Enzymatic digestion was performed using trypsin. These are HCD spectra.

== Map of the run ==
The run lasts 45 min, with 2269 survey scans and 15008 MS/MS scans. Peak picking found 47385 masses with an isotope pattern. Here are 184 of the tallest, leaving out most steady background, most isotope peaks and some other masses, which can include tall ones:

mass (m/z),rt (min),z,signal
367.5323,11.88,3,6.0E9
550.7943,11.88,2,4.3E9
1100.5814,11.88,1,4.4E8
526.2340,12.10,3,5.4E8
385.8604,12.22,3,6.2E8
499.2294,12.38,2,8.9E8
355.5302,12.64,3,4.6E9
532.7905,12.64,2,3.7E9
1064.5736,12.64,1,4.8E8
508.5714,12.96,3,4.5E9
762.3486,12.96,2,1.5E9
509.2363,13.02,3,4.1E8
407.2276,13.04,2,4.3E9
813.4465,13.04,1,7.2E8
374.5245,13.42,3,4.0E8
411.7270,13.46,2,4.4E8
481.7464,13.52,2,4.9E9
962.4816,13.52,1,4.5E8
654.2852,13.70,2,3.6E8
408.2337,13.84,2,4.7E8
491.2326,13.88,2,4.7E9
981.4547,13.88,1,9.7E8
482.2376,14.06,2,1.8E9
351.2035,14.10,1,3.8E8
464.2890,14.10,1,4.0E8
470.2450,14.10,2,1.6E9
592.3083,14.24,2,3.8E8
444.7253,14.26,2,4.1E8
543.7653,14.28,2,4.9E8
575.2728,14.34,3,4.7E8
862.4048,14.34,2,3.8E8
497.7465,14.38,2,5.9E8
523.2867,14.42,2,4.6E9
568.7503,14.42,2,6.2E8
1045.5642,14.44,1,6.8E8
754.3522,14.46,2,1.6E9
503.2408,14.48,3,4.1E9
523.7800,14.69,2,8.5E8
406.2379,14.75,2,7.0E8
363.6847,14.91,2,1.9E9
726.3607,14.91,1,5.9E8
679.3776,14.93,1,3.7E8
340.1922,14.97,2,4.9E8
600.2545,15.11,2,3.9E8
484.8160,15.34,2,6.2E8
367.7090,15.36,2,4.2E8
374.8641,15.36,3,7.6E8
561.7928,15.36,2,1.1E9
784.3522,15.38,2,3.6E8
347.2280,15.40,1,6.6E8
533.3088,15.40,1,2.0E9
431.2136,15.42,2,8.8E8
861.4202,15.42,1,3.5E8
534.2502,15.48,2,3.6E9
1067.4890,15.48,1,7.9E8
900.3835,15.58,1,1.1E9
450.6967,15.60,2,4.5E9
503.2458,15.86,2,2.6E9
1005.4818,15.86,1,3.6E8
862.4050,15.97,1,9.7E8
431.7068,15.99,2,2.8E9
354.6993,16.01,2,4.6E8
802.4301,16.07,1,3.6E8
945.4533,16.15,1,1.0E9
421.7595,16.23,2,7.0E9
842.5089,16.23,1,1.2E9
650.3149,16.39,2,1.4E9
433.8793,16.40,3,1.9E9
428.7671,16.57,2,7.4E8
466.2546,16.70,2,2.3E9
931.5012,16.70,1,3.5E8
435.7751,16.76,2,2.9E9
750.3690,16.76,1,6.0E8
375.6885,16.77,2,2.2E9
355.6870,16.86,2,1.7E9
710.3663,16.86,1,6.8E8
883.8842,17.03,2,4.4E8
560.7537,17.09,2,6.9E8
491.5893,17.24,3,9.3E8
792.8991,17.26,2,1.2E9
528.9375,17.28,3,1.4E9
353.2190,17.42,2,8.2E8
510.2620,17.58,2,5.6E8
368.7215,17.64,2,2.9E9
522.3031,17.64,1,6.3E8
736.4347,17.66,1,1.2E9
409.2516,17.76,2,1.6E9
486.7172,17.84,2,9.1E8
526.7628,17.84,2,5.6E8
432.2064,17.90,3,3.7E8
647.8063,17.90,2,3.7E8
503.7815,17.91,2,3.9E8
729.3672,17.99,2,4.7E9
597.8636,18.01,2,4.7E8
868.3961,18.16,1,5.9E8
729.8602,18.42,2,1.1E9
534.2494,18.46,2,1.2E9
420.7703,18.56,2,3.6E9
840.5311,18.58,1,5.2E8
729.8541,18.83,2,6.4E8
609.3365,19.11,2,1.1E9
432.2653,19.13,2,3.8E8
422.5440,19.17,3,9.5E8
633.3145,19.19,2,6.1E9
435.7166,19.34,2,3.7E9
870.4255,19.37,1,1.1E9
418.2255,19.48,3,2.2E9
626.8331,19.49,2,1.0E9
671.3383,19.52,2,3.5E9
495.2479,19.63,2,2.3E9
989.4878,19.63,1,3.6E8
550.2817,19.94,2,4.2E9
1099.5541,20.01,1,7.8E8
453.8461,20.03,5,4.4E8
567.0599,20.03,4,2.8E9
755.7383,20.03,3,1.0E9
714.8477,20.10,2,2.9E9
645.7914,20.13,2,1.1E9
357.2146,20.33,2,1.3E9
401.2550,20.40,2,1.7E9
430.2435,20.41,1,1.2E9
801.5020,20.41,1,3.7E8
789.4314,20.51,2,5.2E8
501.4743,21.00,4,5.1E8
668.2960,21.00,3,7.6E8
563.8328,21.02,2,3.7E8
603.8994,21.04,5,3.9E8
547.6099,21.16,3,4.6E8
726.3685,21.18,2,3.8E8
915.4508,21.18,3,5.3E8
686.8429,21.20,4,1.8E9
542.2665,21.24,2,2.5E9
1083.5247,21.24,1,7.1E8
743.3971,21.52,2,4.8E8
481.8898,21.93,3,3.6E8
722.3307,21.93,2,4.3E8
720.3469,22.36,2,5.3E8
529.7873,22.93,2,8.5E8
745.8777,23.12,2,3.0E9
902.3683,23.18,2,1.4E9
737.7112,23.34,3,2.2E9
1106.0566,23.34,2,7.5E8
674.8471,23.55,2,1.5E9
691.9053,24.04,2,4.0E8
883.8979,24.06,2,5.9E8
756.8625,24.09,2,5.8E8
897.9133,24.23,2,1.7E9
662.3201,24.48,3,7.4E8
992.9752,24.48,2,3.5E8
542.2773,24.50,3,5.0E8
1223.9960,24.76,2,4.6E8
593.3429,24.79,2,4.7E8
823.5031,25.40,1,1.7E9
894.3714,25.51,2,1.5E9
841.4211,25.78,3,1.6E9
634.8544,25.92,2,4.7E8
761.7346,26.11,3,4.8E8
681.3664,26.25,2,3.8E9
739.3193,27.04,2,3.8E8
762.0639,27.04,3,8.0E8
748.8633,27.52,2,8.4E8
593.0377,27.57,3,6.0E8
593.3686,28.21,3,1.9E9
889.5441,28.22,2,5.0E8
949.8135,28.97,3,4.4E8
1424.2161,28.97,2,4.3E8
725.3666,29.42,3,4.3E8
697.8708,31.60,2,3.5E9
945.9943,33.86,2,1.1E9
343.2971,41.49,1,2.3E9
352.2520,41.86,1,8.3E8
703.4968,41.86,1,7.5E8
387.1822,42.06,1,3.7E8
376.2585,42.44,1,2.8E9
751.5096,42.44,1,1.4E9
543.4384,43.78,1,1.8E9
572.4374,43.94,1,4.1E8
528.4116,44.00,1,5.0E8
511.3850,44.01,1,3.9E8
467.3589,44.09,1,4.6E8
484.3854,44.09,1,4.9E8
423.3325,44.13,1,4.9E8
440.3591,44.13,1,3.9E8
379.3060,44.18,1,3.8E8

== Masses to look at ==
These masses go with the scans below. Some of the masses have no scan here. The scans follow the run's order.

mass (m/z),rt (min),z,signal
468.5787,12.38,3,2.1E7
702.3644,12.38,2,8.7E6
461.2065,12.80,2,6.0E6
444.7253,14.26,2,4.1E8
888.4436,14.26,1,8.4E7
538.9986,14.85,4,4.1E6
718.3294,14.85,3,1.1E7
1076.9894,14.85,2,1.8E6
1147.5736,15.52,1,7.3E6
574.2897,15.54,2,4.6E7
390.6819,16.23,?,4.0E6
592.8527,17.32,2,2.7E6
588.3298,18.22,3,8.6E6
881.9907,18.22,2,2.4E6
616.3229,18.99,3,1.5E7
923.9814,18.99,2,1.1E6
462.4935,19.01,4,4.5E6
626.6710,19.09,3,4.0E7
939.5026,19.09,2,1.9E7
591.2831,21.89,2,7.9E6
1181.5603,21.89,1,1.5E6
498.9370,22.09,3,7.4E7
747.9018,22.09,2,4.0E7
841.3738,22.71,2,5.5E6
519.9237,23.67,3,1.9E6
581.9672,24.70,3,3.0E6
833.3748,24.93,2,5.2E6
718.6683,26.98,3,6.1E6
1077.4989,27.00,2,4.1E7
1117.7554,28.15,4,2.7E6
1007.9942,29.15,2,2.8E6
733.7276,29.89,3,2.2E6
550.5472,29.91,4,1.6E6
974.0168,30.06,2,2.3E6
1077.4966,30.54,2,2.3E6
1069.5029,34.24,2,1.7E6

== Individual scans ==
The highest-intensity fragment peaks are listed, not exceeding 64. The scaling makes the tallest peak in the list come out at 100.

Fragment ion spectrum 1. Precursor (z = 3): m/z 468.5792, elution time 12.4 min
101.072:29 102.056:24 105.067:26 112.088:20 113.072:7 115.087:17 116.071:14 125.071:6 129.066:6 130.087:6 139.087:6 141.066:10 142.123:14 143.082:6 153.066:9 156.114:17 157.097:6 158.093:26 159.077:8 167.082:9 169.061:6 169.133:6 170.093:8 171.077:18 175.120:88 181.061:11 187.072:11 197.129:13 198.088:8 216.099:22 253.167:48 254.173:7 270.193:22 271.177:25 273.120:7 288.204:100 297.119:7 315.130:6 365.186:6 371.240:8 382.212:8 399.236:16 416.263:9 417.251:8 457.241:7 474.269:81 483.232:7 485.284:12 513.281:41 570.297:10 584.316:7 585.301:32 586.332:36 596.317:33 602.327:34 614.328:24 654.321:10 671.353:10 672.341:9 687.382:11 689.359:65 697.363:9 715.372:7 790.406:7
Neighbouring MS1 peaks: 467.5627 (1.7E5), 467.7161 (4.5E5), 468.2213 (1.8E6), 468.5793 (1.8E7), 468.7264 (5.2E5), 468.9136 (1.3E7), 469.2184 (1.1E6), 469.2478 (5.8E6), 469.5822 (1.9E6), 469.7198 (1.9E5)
Fragment matches:
175.12: y1 +R
288.20: y2 +I
417.25: y3 +E
474.27: y4 +G
602.33: y5 +Q
689.36: y6 +S
790.41: y7 +T
270.19: b2 +LR
399.24: b3 +E
513.28: b4 +N
614.33: b5 +T
715.37: b6 +T
158.09: y1-NH3
271.18: y2-NH3
457.24: y4-NH3
584.32: y5-H2O
585.30: y5-NH3
671.35: y6-H2O
253.17: b2-NH3
382.21: b3-NH3
596.32: b5-H2O
697.36: b6-H2O
371.24: a3
485.28: a4
586.33: a5
687.38: a6
159.08: int(GE-CO)
169.06: int(GE-H2O)
187.07: int(GE)
198.09: int(NT-H2O)
216.10: int(NT)
273.12: int(SQG)
297.12: int(QGE-H2O)
315.13: int(QGE)
101.07: immonium Q
102.06: immonium E
112.09: immonium R-NH3
Likeliest peptide: LRENTTSQGEIR
Assignment confidence: 99%

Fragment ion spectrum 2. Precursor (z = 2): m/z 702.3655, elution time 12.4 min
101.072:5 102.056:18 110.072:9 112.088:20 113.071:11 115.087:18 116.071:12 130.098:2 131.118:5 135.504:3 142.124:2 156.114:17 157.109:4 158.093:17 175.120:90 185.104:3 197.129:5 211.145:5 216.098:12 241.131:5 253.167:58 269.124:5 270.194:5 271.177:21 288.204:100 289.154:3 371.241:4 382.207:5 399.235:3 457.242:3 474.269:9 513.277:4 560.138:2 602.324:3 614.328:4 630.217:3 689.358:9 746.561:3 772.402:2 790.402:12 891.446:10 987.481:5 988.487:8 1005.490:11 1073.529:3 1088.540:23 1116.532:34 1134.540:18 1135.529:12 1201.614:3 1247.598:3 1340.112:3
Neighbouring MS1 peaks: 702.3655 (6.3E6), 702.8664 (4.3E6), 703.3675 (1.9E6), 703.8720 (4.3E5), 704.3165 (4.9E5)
Same neutral mass as scan 1, in a different charge state and at about the same time. Recurring here: scan 1's b4, b5, y1, y2, y4, y5, y6 and y7.
Fragment matches:
175.12: y1 +R
288.20: y2 +I
474.27: y4 +GE
602.32: y5 +Q
689.36: y6 +S
790.40: y7 +T
891.45: y8 +T
1005.49: y9 +N
1134.54: y10 +E
270.19: b2 +LR
399.24: b3 +E
513.28: b4 +N
614.33: b5 +T
987.48: b9
1116.53: b10 +E
157.11: y1-H2O
158.09: y1-NH3
271.18: y2-NH3
457.24: y4-NH3
772.40: y7-H2O
988.49: y9-NH3
253.17: b2-NH3
382.21: b3-NH3
371.24: a3
1088.54: a10
216.10: int(NT)
101.07: immonium Q
102.06: immonium E
112.09: immonium R-NH3
Likeliest peptide: LRENTTSQGEIR
Assignment confidence: 99%

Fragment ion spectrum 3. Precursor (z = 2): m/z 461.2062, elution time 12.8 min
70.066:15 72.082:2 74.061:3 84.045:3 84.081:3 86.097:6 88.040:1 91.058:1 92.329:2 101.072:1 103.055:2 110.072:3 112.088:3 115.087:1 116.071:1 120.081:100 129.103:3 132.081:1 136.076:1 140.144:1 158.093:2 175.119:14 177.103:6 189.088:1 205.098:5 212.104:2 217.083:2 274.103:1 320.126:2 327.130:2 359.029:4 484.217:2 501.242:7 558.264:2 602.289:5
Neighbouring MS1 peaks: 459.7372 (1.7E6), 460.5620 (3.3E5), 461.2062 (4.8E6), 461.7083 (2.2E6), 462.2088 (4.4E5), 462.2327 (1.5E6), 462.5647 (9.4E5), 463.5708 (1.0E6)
Fragment matches:
175.12: y1 +R
501.24: y4 +PND
602.29: y5 +T
205.10: b2 +FG
320.13: b3 +D
158.09: y1-NH3
484.22: y4-NH3
177.10: a2
189.09: int(DT-CO)
212.10: int(PN)
217.08: int(DT)
274.10: int(GDT)
327.13: int(PND)
70.07: immonium P
74.06: immonium T
88.04: immonium D
112.09: immonium R-NH3
120.08: immonium F
Likeliest peptide: FGDTPNDR
Assignment confidence: 95%

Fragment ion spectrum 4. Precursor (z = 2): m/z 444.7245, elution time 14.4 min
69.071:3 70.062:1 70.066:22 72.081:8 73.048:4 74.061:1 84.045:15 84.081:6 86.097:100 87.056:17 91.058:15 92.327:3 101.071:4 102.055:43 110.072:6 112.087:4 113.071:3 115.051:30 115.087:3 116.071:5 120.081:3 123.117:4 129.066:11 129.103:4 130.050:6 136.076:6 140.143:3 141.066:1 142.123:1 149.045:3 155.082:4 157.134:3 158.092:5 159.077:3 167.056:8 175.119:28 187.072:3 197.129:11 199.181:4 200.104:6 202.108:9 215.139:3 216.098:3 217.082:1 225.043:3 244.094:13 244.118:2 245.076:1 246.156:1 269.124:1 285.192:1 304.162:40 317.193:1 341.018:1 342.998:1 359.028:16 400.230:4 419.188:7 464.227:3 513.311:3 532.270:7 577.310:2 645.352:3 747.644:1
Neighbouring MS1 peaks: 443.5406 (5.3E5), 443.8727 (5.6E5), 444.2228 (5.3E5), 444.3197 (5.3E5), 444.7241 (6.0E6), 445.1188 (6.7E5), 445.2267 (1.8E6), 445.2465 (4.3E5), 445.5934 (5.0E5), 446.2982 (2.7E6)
Fragment matches:
175.12: y1 +R
304.16: y2 +E
419.19: y3 +D
532.27: y4 +I
645.35: y5 +I
115.05: b2 +GG
244.09: b3 +E
158.09: y1-NH3
87.06: a2
216.10: a3
159.08: int(GE-CO)
187.07: int(GE)
217.08: int(DE-CO)
245.08: int(DE)
84.05: immonium E-H2O
86.10: immonium L/I
102.06: immonium E
112.09: immonium R-NH3
Likeliest peptide: GGEIIDER
Assignment confidence: 99%

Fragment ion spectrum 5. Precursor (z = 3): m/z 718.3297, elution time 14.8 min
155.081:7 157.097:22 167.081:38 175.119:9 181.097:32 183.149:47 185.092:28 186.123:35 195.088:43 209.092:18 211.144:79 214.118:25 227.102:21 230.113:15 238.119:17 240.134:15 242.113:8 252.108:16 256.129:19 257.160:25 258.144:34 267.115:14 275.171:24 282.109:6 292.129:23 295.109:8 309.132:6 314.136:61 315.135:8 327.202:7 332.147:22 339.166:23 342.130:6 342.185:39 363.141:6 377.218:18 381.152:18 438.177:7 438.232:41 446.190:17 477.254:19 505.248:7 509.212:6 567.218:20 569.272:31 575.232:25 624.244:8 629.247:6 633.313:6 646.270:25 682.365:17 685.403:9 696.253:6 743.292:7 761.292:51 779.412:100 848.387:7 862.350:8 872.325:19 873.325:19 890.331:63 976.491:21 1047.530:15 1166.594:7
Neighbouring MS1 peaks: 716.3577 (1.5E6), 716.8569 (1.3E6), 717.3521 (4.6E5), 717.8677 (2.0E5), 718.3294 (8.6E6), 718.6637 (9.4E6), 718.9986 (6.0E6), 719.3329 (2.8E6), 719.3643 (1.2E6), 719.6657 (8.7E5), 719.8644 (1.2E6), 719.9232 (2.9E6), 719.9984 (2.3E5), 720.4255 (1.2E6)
Fragment matches:
275.17: y2 +QK
438.23: y3 +Y
569.27: y4 +M
682.37: y5 +L
779.41: y6 +P
1166.59: y10
195.09: b2 +HG
332.15: b3 +H
446.19: b4 +N
575.23: b5 +E
646.27: b6 +A
761.29: b7 +D
381.15: b7^2
890.33: b8 +E
257.16: y2-H2O
258.14: y2-NH3
314.14: b3-H2O
629.25: b6-NH3
743.29: b7-H2O
872.33: b8-H2O
873.33: b8-NH3
862.35: a8
157.10: int(PS-CO)
167.08: int(PS-H2O)
183.15: int(PL-CO)
185.09: int(PS)
209.09: int(EP-H2O)
211.14: int(PL)
227.10: int(EP)
230.11: int(TQ)
238.12: int(PSA-H2O)
252.11: int(HN)
256.13: int(PSA)
267.12: int(MY-CO)
292.13: int(YQ)
295.11: int(MY)
309.13: int(GHN)
342.13: int(DEP)
342.19: int(PLM)
505.25: int(PLMY)
Likeliest peptide: HGHNEADEPSATQPLMYQK
Assignment confidence: 99%

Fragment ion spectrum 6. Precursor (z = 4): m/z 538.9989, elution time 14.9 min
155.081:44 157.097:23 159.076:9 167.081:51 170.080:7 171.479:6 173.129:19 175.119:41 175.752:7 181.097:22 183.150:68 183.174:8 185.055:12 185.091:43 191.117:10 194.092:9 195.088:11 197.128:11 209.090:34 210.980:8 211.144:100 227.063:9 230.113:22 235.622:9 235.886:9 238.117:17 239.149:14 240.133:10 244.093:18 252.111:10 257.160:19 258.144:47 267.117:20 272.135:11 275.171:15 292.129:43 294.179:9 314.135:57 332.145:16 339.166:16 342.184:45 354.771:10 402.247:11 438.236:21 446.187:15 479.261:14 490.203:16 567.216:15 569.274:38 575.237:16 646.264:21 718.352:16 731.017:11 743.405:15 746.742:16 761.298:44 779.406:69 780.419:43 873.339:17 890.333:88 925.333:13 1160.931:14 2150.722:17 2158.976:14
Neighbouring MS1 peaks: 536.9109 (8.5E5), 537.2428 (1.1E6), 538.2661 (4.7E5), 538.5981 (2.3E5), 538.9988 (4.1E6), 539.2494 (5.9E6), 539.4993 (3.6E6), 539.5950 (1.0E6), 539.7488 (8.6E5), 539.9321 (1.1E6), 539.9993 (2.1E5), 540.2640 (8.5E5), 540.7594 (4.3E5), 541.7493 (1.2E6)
Same neutral mass as scan 5, in a different charge state and at about the same time. The peaks in common include scan 5's b5, b6, b7, b8, y2, y3, y4 and y6.
Fragment matches:
275.17: y2 +QK
438.24: y3 +Y
569.27: y4 +M
779.41: y6 +PL
195.09: b2 +HG
332.15: b3 +H
446.19: b4 +N
575.24: b5 +E
646.26: b6 +A
761.30: b7 +D
890.33: b8 +E
257.16: y2-H2O
258.14: y2-NH3
314.14: b3-H2O
342.18: int(PLM)
Likeliest peptide: HGHNEADEPSATQPLMYQK
Assignment confidence: 99%

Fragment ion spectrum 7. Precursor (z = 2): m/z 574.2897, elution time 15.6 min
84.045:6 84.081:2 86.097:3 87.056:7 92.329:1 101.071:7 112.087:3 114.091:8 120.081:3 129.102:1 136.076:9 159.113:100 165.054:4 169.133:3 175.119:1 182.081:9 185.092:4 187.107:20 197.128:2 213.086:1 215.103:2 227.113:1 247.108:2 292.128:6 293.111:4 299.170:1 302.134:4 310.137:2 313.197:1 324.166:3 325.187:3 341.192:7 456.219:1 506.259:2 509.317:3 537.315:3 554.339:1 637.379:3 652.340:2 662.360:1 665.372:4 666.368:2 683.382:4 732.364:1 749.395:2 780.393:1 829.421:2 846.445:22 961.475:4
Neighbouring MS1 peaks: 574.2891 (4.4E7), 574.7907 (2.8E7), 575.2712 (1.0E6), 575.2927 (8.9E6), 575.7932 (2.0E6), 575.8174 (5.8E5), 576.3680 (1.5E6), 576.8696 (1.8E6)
Fragment matches:
182.08: y1 +Y
310.14: y2 +Q
506.26: y4 +PV
662.36: y5 +R
749.40: y6 +S
846.45: y7 +P
961.48: y8 +D
187.11: b2 +SV
302.13: b3 +D
292.13: y2-H2O
293.11: y2-NH3
732.36: y6-NH3
829.42: y7-NH3
159.11: a2
169.13: int(PV-CO)
185.09: int(PS)
197.13: int(PV)
213.09: int(DP)
215.10: int(VD)
325.19: int(PVQ)
341.19: int(PSR)
456.22: int(DPSR)
537.32: int(PSRPV)
665.37: int(PSRPVQ)
84.05: immonium Q-NH3
101.07: immonium Q
112.09: immonium R-NH3
136.08: immonium Y
Likeliest peptide: SVDPSRPVQY
Assignment confidence: 99%

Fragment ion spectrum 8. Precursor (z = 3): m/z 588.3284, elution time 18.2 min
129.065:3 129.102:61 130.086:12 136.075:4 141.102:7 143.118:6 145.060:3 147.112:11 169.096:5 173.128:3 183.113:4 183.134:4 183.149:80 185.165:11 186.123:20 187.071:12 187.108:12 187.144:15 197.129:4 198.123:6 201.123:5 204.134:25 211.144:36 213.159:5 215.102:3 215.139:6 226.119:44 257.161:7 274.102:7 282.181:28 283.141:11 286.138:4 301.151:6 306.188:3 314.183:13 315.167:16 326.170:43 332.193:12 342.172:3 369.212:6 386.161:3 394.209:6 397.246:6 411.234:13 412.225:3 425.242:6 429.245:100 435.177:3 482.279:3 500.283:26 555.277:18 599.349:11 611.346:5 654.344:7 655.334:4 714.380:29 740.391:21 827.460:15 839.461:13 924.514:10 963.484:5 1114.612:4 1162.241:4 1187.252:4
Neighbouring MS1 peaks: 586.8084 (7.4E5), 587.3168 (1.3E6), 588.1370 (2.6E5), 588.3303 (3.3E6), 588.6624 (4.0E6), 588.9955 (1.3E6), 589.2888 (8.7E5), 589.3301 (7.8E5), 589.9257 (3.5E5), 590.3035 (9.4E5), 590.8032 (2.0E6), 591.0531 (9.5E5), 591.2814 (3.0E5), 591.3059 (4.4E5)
Fragment matches:
147.11: y1 +K
204.13: y2 +G
332.19: y3 +Q
429.25: y4 +P
500.28: y5 +A
599.35: y6 +V
714.38: y7 +D
827.46: y8 +L
924.51: y9 +P
186.12: b2 +GK
611.35: b7
740.39: b8 +E
839.46: b9 +V
129.10: y1-H2O
130.09: y1-NH3
187.11: y2-NH3
314.18: y3-H2O
315.17: y3-NH3
411.23: y4-H2O
169.10: b2-NH3
145.06: int(SG)
183.15: int(PL-CO)
187.07: int(GE)
197.13: int(VP)
198.12: int(PQ-CO)
211.14: int(PL)
215.10: int(DV)
226.12: int(PQ)
274.10: int(SGE)
282.18: int(PLA)
283.14: int(PQG)
286.14: int(GEV)
326.17: int(EVP)
369.21: int(PLAS)
555.28: int(PLASGE)
Likeliest peptide: GKPLASGEVPLDVAPQGK
Assignment confidence: 99%

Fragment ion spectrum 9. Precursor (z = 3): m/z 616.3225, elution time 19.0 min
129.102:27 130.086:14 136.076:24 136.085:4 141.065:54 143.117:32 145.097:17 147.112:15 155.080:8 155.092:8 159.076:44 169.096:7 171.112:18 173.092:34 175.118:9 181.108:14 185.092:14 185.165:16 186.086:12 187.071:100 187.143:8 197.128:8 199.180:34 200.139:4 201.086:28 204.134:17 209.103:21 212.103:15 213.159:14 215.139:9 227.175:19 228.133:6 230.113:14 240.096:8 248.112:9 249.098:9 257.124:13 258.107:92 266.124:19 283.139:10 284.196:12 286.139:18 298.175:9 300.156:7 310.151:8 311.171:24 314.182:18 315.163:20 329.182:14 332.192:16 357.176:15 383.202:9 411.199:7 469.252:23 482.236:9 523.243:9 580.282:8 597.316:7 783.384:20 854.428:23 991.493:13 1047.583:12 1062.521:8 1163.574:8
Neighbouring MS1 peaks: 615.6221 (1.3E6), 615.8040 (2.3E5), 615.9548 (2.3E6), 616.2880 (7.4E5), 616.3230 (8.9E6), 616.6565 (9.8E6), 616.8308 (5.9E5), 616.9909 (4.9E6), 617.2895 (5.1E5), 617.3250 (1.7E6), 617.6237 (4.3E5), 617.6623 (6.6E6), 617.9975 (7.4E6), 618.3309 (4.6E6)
Fragment matches:
147.11: y1 +K
204.13: y2 +G
332.19: y3 +Q
469.25: y4 +H
597.32: y5 +Q
783.38: y6 +W
854.43: y7 +A
991.49: y8 +H
1062.52: y9 +A
1163.57: y10 +T
187.07: b2 +AD
258.11: b3 +A
357.18: b4 +V
129.10: y1-H2O
130.09: y1-NH3
314.18: y3-H2O
315.16: y3-NH3
580.28: y5-NH3
523.24: y9-NH3^2
240.10: b3-H2O
159.08: a2
230.11: a3
329.18: a4
143.12: int(AV-CO)
145.10: int(TA-CO)
155.08: int(TA-H2O)
171.11: int(AV)
173.09: int(TA)
181.11: int(AH-CO)
185.17: int(VL-CO)
186.09: int(QG)
187.14: int(IT-CO)
197.13: int(IT-H2O)
199.18: int(LI-CO)
209.10: int(AH)
213.16: int(VL)
215.14: int(IT)
227.18: int(LI)
266.12: int(QH)
284.20: int(AVL)
286.14: int(DAV)
310.15: int(TAH)
411.20: int(TTAH)
Likeliest peptide: ADAVLITTAHAWQHQGK
Assignment confidence: 99%

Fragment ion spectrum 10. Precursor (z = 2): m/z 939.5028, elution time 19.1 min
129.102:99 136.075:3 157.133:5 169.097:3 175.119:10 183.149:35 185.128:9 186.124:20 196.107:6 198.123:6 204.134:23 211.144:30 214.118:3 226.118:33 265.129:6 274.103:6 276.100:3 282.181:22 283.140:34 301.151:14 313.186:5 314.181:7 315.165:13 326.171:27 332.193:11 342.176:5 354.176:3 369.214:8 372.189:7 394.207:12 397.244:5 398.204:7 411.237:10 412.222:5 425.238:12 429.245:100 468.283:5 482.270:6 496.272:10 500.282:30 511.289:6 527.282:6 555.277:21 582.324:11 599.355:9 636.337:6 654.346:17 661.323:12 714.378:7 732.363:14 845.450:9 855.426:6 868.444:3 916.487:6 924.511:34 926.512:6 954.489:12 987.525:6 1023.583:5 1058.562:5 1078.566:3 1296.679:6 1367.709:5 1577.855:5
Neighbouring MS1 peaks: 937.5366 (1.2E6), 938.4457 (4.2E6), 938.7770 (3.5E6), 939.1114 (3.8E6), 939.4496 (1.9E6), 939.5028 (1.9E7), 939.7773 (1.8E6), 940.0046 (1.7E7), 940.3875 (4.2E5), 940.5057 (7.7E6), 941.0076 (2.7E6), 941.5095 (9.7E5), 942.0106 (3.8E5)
Relative to scan 8, the neutral mass is about 115.03 Da heavier. The peaks in common include scan 8's y2, y3, y4, y5, y6, y7 and y9. Moved by the same mass: scan 8's b2 to 301.15 (b3 here), b8 to 855.43 (b9 here), b9 to 954.49 (b10 here).
Fragment matches:
204.13: y2 +GK
332.19: y3 +Q
429.25: y4 +P
500.28: y5 +A
599.36: y6 +V
714.38: y7 +D
924.51: y9 +PL
1023.58: y10 +V
1296.68: y13 +SGE
1367.71: y14 +A
1577.86: y16 +PL
301.15: b3 +DGK
398.20: b4 +P
511.29: b5 +L
582.32: b6 +A
855.43: b9 +SGE
954.49: b10 +V
129.10: y1-H2O
186.12: y2-H2O
314.18: y3-H2O
315.17: y3-NH3
411.24: y4-H2O
412.22: y4-NH3
283.14: b3-H2O
274.10: int(SGE)
282.18: int(PLA)
326.17: int(EVP)
354.18: int(APQG)
369.21: int(PLAS)
425.24: int(VPLD)
555.28: int(PLASGE)
Likeliest peptide: DGKPLASGEVPLDVAPQGK
Assignment confidence: 99%

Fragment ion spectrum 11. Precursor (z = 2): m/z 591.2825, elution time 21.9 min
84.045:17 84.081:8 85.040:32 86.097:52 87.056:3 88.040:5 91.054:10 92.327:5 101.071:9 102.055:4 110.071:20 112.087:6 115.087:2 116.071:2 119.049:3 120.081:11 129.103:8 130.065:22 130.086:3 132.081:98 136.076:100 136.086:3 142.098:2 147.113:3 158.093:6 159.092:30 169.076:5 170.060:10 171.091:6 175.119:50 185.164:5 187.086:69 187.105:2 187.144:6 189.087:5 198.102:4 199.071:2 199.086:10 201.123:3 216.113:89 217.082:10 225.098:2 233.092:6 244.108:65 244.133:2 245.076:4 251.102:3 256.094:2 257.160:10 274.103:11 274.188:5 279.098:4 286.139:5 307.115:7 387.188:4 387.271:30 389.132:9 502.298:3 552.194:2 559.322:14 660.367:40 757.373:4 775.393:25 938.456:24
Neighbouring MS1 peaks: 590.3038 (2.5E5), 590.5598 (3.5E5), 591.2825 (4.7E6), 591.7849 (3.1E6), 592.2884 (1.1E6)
Fragment matches:
175.12: y1 +R
274.19: y2 +V
387.27: y3 +I
502.30: y4 +D
559.32: y5 +G
660.37: y6 +T
775.39: y7 +D
938.46: y8 +Y
244.11: b2 +GW
158.09: y1-NH3
257.16: y2-NH3
216.11: a2
189.09: int(DT-CO)
199.07: int(DT-H2O)
217.08: int(DT)
251.10: int(YD-CO)
256.09: int(DTG-H2O)
274.10: int(DTG)
279.10: int(YD)
286.14: int(GDI)
387.19: int(TGDI)
389.13: int(DTGD)
86.10: immonium L/I
88.04: immonium D
112.09: immonium R-NH3
136.08: immonium Y
159.09: immonium W
Likeliest peptide: GWYDTGDIVR
Assignment confidence: 99%

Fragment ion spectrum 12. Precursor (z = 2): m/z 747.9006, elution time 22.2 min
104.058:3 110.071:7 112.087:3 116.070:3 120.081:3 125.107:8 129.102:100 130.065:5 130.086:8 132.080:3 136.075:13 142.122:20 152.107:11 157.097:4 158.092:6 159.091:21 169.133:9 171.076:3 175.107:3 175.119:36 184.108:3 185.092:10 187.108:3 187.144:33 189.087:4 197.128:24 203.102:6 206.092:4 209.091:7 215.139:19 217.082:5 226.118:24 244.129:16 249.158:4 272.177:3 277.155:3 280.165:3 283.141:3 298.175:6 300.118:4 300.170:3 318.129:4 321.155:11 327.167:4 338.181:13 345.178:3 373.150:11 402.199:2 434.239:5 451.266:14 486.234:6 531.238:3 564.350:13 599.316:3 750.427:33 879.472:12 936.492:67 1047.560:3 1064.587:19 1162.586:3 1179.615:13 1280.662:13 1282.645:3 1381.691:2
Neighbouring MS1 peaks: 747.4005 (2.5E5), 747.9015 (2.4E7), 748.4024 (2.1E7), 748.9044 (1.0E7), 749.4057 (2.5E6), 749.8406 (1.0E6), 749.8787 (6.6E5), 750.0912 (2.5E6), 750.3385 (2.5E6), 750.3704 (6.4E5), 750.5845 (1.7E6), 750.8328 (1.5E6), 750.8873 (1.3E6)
Fragment matches:
175.12: y1 +R
338.18: y2 +Y
451.27: y3 +L
564.35: y4 +L
750.43: y5 +W
879.47: y6 +E
936.49: y7 +G
1064.59: y8 +K
1179.62: y9 +D
1280.66: y10 +T
215.14: b2 +LT
158.09: y1-NH3
321.16: y2-NH3
434.24: y3-NH3
1047.56: y8-NH3
1162.59: y9-NH3
197.13: b2-H2O
298.18: b3-H2O
187.14: a2
175.11: int(TT-CO)
185.09: int(TT-H2O)
189.09: int(TD-CO)
203.10: int(TT)
217.08: int(TD)
244.13: int(DK)
249.16: int(LY-CO)
272.18: int(WL-CO)
277.16: int(LY)
300.12: int(TTD-H2O)
300.17: int(WL)
318.13: int(TTD)
327.17: int(TDK-H2O)
345.18: int(TDK)
373.15: int(GEW)
402.20: int(TDKG)
486.23: int(GEWL)
112.09: immonium R-NH3
136.08: immonium Y
159.09: immonium W
Likeliest peptide: LTTDKGEWLLYR
Assignment confidence: 99%

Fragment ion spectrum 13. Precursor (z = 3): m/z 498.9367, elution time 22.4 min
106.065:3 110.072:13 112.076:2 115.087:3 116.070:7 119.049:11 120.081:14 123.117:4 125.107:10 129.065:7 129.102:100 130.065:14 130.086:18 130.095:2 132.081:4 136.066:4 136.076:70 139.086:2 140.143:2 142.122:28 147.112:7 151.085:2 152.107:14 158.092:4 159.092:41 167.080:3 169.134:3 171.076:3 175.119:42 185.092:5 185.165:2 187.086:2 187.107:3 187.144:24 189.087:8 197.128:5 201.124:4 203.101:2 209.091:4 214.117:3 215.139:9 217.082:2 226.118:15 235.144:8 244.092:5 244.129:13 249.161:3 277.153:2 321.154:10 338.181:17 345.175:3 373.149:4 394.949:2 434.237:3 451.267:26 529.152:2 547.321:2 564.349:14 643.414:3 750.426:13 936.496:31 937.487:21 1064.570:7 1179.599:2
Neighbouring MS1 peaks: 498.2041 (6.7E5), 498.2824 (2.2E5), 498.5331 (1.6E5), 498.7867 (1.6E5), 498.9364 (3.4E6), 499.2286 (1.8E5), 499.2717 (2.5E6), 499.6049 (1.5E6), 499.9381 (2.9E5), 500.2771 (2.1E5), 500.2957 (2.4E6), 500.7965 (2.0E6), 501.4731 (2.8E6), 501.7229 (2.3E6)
Same neutral mass as scan 12, at another charge and at about the same time. The peaks in common include scan 12's y1, y2, y3, y4, y5, y7, y8 and y9.
Fragment matches:
175.12: y1 +R
338.18: y2 +Y
451.27: y3 +L
564.35: y4 +L
750.43: y5 +W
936.50: y7 +GE
1064.57: y8 +K
1179.60: y9 +D
215.14: b2 +LT
158.09: y1-NH3
321.15: y2-NH3
434.24: y3-NH3
547.32: y4-NH3
197.13: b2-H2O
187.14: a2
185.09: int(TT-H2O)
189.09: int(TD-CO)
203.10: int(TT)
217.08: int(TD)
244.13: int(DK)
249.16: int(LY-CO)
277.15: int(LY)
345.18: int(TDK)
373.15: int(GEW)
136.08: immonium Y
159.09: immonium W
Likeliest peptide: LTTDKGEWLLYR
Assignment confidence: 99%

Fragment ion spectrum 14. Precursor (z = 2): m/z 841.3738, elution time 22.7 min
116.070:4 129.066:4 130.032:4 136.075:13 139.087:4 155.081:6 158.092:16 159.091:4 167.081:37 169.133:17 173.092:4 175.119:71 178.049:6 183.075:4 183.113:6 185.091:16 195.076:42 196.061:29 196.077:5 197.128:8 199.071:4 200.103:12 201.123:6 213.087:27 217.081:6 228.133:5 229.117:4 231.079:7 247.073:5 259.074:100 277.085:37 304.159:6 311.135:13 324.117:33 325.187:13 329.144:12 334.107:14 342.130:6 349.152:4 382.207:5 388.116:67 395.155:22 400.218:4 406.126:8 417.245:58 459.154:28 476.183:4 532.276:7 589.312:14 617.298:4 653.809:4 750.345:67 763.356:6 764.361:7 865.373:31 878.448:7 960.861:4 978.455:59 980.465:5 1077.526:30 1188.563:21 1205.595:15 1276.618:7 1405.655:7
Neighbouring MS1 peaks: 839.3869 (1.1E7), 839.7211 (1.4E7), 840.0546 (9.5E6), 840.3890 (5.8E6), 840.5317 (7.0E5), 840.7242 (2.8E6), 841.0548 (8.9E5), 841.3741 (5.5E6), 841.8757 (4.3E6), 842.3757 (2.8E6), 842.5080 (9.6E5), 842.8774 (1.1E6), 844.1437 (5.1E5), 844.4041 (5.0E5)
Fragment matches:
175.12: y1 +R
304.16: y2 +E
417.25: y3 +L
532.28: y4 +D
750.35: y6 +SM
865.37: y7 +D
978.46: y8 +L
1077.53: y9 +V
1205.60: y10 +Q
1276.62: y11 +A
1405.66: y12 +E
277.09: b2 +EM(ox)
406.13: b3 +E
158.09: y1-NH3
400.22: y3-NH3
1188.56: y10-NH3
213.09: b2-CH4SO
259.07: b2-H2O
342.13: b3-CH4SO
388.12: b3-H2O
459.15: b4-H2O
200.10: int(AQ)
201.12: int(LD-CO)
228.13: int(QV)
229.12: int(LD)
247.07: int(MD)
311.14: int(EAQ-H2O)
329.14: int(EAQ)
334.11: int(DSM)
476.18: int(M(ox)EAQ)
Likeliest peptide: EM(ox)EAQVLDSMDLER
Assignment confidence: 99%

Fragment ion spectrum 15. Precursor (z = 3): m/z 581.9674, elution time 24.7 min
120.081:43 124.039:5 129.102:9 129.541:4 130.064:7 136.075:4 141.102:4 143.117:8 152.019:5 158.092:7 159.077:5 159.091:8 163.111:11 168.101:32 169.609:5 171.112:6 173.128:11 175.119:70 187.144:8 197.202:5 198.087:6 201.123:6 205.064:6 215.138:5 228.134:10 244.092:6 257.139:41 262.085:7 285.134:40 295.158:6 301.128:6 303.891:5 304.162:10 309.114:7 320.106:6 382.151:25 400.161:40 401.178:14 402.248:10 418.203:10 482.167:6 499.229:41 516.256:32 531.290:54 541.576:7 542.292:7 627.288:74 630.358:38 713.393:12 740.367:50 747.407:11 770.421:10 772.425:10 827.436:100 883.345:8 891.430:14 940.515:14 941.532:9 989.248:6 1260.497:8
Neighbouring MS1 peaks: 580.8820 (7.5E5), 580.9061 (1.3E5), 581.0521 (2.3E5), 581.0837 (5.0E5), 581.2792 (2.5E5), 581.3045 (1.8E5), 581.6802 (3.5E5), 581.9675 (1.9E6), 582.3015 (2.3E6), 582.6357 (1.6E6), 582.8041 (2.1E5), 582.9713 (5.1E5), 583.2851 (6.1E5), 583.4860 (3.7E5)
Fragment matches:
175.12: y1 +R
304.16: y2 +E
418.20: y3 +N
531.29: y4 +L
630.36: y5 +V
891.43: y8 +GGM(ox)
285.13: b2 +HF
400.16: b3 +D
499.23: b4 +V
627.29: b5 +Q
740.37: b6 +L
158.09: y1-NH3
401.18: y3-NH3
713.39: y6-CH4SO
827.44: y8-CH4SO
940.52: y9-CH4SO
382.15: b3-H2O
257.14: a2
143.12: int(LG-CO)
171.11: int(LG)
205.06: int(GM(ox))
228.13: int(VQ)
244.09: int(NE)
262.09: int(GGM(ox))
120.08: immonium F
Likeliest peptide: HFDVQLLGGM(ox)VLNER
Assignment confidence: 99%

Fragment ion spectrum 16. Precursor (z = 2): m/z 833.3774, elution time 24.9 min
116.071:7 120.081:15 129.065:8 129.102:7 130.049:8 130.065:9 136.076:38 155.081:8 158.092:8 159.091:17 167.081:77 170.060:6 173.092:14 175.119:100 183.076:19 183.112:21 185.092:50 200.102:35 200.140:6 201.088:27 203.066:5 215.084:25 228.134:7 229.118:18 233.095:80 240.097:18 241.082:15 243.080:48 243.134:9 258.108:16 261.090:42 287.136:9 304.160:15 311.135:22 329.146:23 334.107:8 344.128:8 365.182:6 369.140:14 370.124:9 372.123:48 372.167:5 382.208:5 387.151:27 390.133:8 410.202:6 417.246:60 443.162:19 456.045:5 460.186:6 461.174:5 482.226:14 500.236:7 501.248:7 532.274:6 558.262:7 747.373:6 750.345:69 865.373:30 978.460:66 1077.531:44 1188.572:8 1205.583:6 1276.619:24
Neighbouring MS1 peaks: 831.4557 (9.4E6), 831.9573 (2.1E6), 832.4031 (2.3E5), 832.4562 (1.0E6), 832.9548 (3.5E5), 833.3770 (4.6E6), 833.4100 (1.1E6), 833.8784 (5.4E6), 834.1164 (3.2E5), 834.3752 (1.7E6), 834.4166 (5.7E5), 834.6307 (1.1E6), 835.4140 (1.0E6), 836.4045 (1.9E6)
Against scan 14, the neutral mass is about 15.99 Da lighter. Shared peaks include scan 14's y3, y4, y6, y7, y8, y9, y10 and y11. Shifted by that mass: that scan's b2 to 261.09, b3 to 390.13.
Fragment matches:
175.12: y1 +R
304.16: y2 +E
417.25: y3 +L
532.27: y4 +D
750.35: y6 +SM
865.37: y7 +D
978.46: y8 +L
1077.53: y9 +V
1205.58: y10 +Q
1276.62: y11 +A
261.09: b2 +EM
390.13: b3 +E
461.17: b4 +A
158.09: y1-NH3
287.14: y2-NH3
243.08: b2-H2O
372.12: b3-H2O
443.16: b4-H2O
233.10: a2
173.09: int(EA-CO)
183.08: int(EA-H2O)
200.10: int(AQ)
200.14: int(QV-CO)
201.09: int(EA)
203.07: int(DS)
228.13: int(QV)
229.12: int(LD)
243.13: int(LE)
311.14: int(EAQ-H2O)
329.15: int(EAQ)
334.11: int(DSM)
460.19: int(MEAQ)
Likeliest peptide: EMEAQVLDSMDLER
Assignment confidence: 99%

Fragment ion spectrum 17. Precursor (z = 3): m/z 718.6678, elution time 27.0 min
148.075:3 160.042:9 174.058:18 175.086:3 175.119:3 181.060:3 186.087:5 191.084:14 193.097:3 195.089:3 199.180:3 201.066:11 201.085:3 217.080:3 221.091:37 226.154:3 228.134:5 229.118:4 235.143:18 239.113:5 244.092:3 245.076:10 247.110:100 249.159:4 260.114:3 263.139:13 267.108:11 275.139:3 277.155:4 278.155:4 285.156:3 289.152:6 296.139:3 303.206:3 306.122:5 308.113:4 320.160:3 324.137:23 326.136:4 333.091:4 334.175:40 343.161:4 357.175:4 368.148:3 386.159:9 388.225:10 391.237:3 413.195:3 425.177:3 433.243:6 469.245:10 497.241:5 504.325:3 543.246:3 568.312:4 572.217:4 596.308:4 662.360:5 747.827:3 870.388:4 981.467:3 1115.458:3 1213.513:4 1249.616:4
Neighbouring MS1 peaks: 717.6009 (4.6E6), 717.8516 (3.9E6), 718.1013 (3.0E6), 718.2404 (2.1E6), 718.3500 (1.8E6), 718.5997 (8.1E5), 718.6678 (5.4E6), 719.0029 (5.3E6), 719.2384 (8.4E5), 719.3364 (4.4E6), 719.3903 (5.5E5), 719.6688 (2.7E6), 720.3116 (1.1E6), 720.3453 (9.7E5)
Fragment matches:
247.11: y2 +PM
221.09: b2 +YG
334.18: b3 +L
497.24: b4 +Y
596.31: b5 +V
193.10: a2
469.25: a4
568.31: a5
357.18: int(NIE)
425.18: int(ETHG)
433.24: int(GLYV)
Likeliest peptide: YGLYVVDEANIETHGM(ox)VPM
Assignment confidence: 60%

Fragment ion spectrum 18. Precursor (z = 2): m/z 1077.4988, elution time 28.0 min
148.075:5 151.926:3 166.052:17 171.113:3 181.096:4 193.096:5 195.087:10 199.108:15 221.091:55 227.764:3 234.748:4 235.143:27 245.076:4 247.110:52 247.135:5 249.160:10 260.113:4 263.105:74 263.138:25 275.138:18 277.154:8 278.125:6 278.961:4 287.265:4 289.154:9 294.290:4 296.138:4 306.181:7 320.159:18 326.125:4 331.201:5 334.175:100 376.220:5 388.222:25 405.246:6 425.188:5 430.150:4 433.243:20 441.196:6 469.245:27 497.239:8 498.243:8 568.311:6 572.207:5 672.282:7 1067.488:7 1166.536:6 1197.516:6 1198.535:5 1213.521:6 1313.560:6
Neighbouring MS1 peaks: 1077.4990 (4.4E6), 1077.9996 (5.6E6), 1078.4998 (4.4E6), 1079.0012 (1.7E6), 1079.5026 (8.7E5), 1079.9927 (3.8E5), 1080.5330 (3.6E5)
Fragment matches: no assignments
Likeliest peptide: no reliable match

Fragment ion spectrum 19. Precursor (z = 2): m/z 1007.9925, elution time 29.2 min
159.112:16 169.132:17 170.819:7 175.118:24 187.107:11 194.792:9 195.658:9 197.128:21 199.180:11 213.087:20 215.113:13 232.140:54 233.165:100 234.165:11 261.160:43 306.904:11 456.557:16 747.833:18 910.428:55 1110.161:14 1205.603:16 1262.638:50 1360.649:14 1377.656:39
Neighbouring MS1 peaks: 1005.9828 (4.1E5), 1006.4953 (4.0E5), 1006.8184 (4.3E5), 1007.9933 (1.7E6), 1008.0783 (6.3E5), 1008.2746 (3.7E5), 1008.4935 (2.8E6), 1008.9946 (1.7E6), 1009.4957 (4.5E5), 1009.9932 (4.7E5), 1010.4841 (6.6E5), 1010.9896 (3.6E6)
Fragment matches:
175.12: y1 +R
232.14: y2 +G
910.43: y8
1205.60: y11 +PVV
1262.64: y12 +G
1377.66: y13 +D
261.16: b2 +FL
215.11: y2-NH3
1360.65: y13-NH3
233.17: a2
159.11: int(SV-CO)
169.13: int(PV-CO)
187.11: int(SV)
197.13: int(PV)
Likeliest peptide: FLETFDGPVVFSVESEGR
Assignment confidence: 90%

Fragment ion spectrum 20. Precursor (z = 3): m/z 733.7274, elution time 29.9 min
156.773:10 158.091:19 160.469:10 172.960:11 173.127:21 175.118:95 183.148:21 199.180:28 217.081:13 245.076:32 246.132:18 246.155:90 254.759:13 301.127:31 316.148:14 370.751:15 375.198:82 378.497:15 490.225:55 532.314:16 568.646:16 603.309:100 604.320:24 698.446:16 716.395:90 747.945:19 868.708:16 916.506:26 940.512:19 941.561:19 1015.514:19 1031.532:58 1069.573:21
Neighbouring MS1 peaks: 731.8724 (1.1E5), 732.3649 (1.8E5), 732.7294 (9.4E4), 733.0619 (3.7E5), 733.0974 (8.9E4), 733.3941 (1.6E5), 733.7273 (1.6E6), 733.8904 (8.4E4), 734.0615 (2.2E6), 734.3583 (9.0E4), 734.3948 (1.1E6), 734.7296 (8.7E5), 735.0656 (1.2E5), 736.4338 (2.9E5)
Fragment matches:
175.12: y1 +R
246.16: y2 +A
375.20: y3 +E
490.23: y4 +D
603.31: y5 +I
716.40: y6 +L
916.51: y8 +SI
1031.53: y9 +D
940.51: b8
1069.57: b9 +E
158.09: y1-NH3
217.08: int(DE-CO)
245.08: int(DE)
301.13: int(HY)
316.15: int(DSI)
Likeliest peptide: KLHYALVDEVDSILIDEAR
Assignment confidence: 99%

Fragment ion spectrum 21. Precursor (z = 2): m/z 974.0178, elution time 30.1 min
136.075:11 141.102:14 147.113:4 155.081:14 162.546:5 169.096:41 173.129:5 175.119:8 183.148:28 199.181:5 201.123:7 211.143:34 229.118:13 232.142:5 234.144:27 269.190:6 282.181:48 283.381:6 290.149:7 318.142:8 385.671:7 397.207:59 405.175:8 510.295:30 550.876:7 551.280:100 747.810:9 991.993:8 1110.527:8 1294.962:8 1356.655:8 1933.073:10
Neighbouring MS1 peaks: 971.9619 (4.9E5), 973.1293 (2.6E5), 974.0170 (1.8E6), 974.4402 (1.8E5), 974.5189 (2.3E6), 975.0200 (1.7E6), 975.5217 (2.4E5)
Fragment matches:
147.11: y1 +K
234.14: y2 +S
397.21: y3 +Y
551.28: y5 +PG
211.14: b2 +LP
282.18: b3 +A
510.30: b5 +LD
183.15: a2
141.10: int(PA-CO)
155.08: int(PG)
169.10: int(PA)
201.12: int(LD-CO)
229.12: int(LD)
318.14: int(PGY)
405.18: int(PGYS)
136.08: immonium Y
Likeliest peptide: LPALDLAEFNIAGAPGYSK
Assignment confidence: 90%

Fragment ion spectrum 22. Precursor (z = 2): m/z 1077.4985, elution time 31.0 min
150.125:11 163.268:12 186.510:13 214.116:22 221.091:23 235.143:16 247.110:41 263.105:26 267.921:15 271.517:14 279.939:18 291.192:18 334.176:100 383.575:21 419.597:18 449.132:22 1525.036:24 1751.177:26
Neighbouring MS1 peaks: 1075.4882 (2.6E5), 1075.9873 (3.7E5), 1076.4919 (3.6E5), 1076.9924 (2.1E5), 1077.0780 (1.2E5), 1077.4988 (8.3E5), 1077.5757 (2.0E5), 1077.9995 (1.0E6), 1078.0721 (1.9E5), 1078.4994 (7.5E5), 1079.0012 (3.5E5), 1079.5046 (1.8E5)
Fragment matches:
247.11: y2 +PM
221.09: b2 +YG
334.18: b3 +L
Likeliest peptide: YGLYVVDEANIETHGM(ox)VPM
Assignment confidence: 55%

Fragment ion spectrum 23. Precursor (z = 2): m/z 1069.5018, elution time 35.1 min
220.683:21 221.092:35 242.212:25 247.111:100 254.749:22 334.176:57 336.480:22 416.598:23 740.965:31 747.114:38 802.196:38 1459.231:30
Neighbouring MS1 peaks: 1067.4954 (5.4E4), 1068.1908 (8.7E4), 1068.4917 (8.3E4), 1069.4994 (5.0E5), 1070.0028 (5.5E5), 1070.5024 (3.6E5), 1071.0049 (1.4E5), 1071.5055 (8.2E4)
Fragment matches:
247.11: y2 +PM
221.09: b2 +YG
334.18: b3 +L
Likeliest peptide: YGLYVVDEANIETHGMVPM
Assignment confidence: 60%

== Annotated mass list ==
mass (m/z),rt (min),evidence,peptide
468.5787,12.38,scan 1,LRENTTSQGEIR
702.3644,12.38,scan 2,LRENTTSQGEIR
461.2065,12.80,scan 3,FGDTPNDR
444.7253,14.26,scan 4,GGEIIDER
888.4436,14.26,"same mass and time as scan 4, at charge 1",GGEIIDER
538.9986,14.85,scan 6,HGHNEADEPSATQPLMYQK
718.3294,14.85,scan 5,HGHNEADEPSATQPLMYQK
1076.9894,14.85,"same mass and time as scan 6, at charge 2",HGHNEADEPSATQPLMYQK
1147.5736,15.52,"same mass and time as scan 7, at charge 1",SVDPSRPVQY
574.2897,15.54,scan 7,SVDPSRPVQY
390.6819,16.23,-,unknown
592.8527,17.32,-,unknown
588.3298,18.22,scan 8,GKPLASGEVPLDVAPQGK
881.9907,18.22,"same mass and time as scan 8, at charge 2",GKPLASGEVPLDVAPQGK
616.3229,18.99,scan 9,ADAVLITTAHAWQHQGK
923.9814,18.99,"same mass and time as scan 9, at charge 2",ADAVLITTAHAWQHQGK
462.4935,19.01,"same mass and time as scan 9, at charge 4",ADAVLITTAHAWQHQGK
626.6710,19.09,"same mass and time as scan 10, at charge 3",DGKPLASGEVPLDVAPQGK
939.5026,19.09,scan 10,DGKPLASGEVPLDVAPQGK
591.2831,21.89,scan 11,GWYDTGDIVR
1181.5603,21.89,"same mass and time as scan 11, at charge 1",GWYDTGDIVR
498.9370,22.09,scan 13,LTTDKGEWLLYR
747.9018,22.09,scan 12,LTTDKGEWLLYR
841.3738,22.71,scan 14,EM(ox)EAQVLDSMDLER
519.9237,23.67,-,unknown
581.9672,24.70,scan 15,HFDVQLLGGM(ox)VLNER
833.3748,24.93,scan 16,EMEAQVLDSMDLER
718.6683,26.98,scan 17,YGLYVVDEANIETHGM(ox)VPM (uncertain)
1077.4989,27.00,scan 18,unknown
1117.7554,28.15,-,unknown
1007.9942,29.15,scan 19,FLETFDGPVVFSVESEGR
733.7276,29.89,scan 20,KLHYALVDEVDSILIDEAR
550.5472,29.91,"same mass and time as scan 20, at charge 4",KLHYALVDEVDSILIDEAR
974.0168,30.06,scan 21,LPALDLAEFNIAGAPGYSK
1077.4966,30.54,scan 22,YGLYVVDEANIETHGM(ox)VPM (uncertain)
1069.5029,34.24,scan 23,YGLYVVDEANIETHGMVPM (uncertain)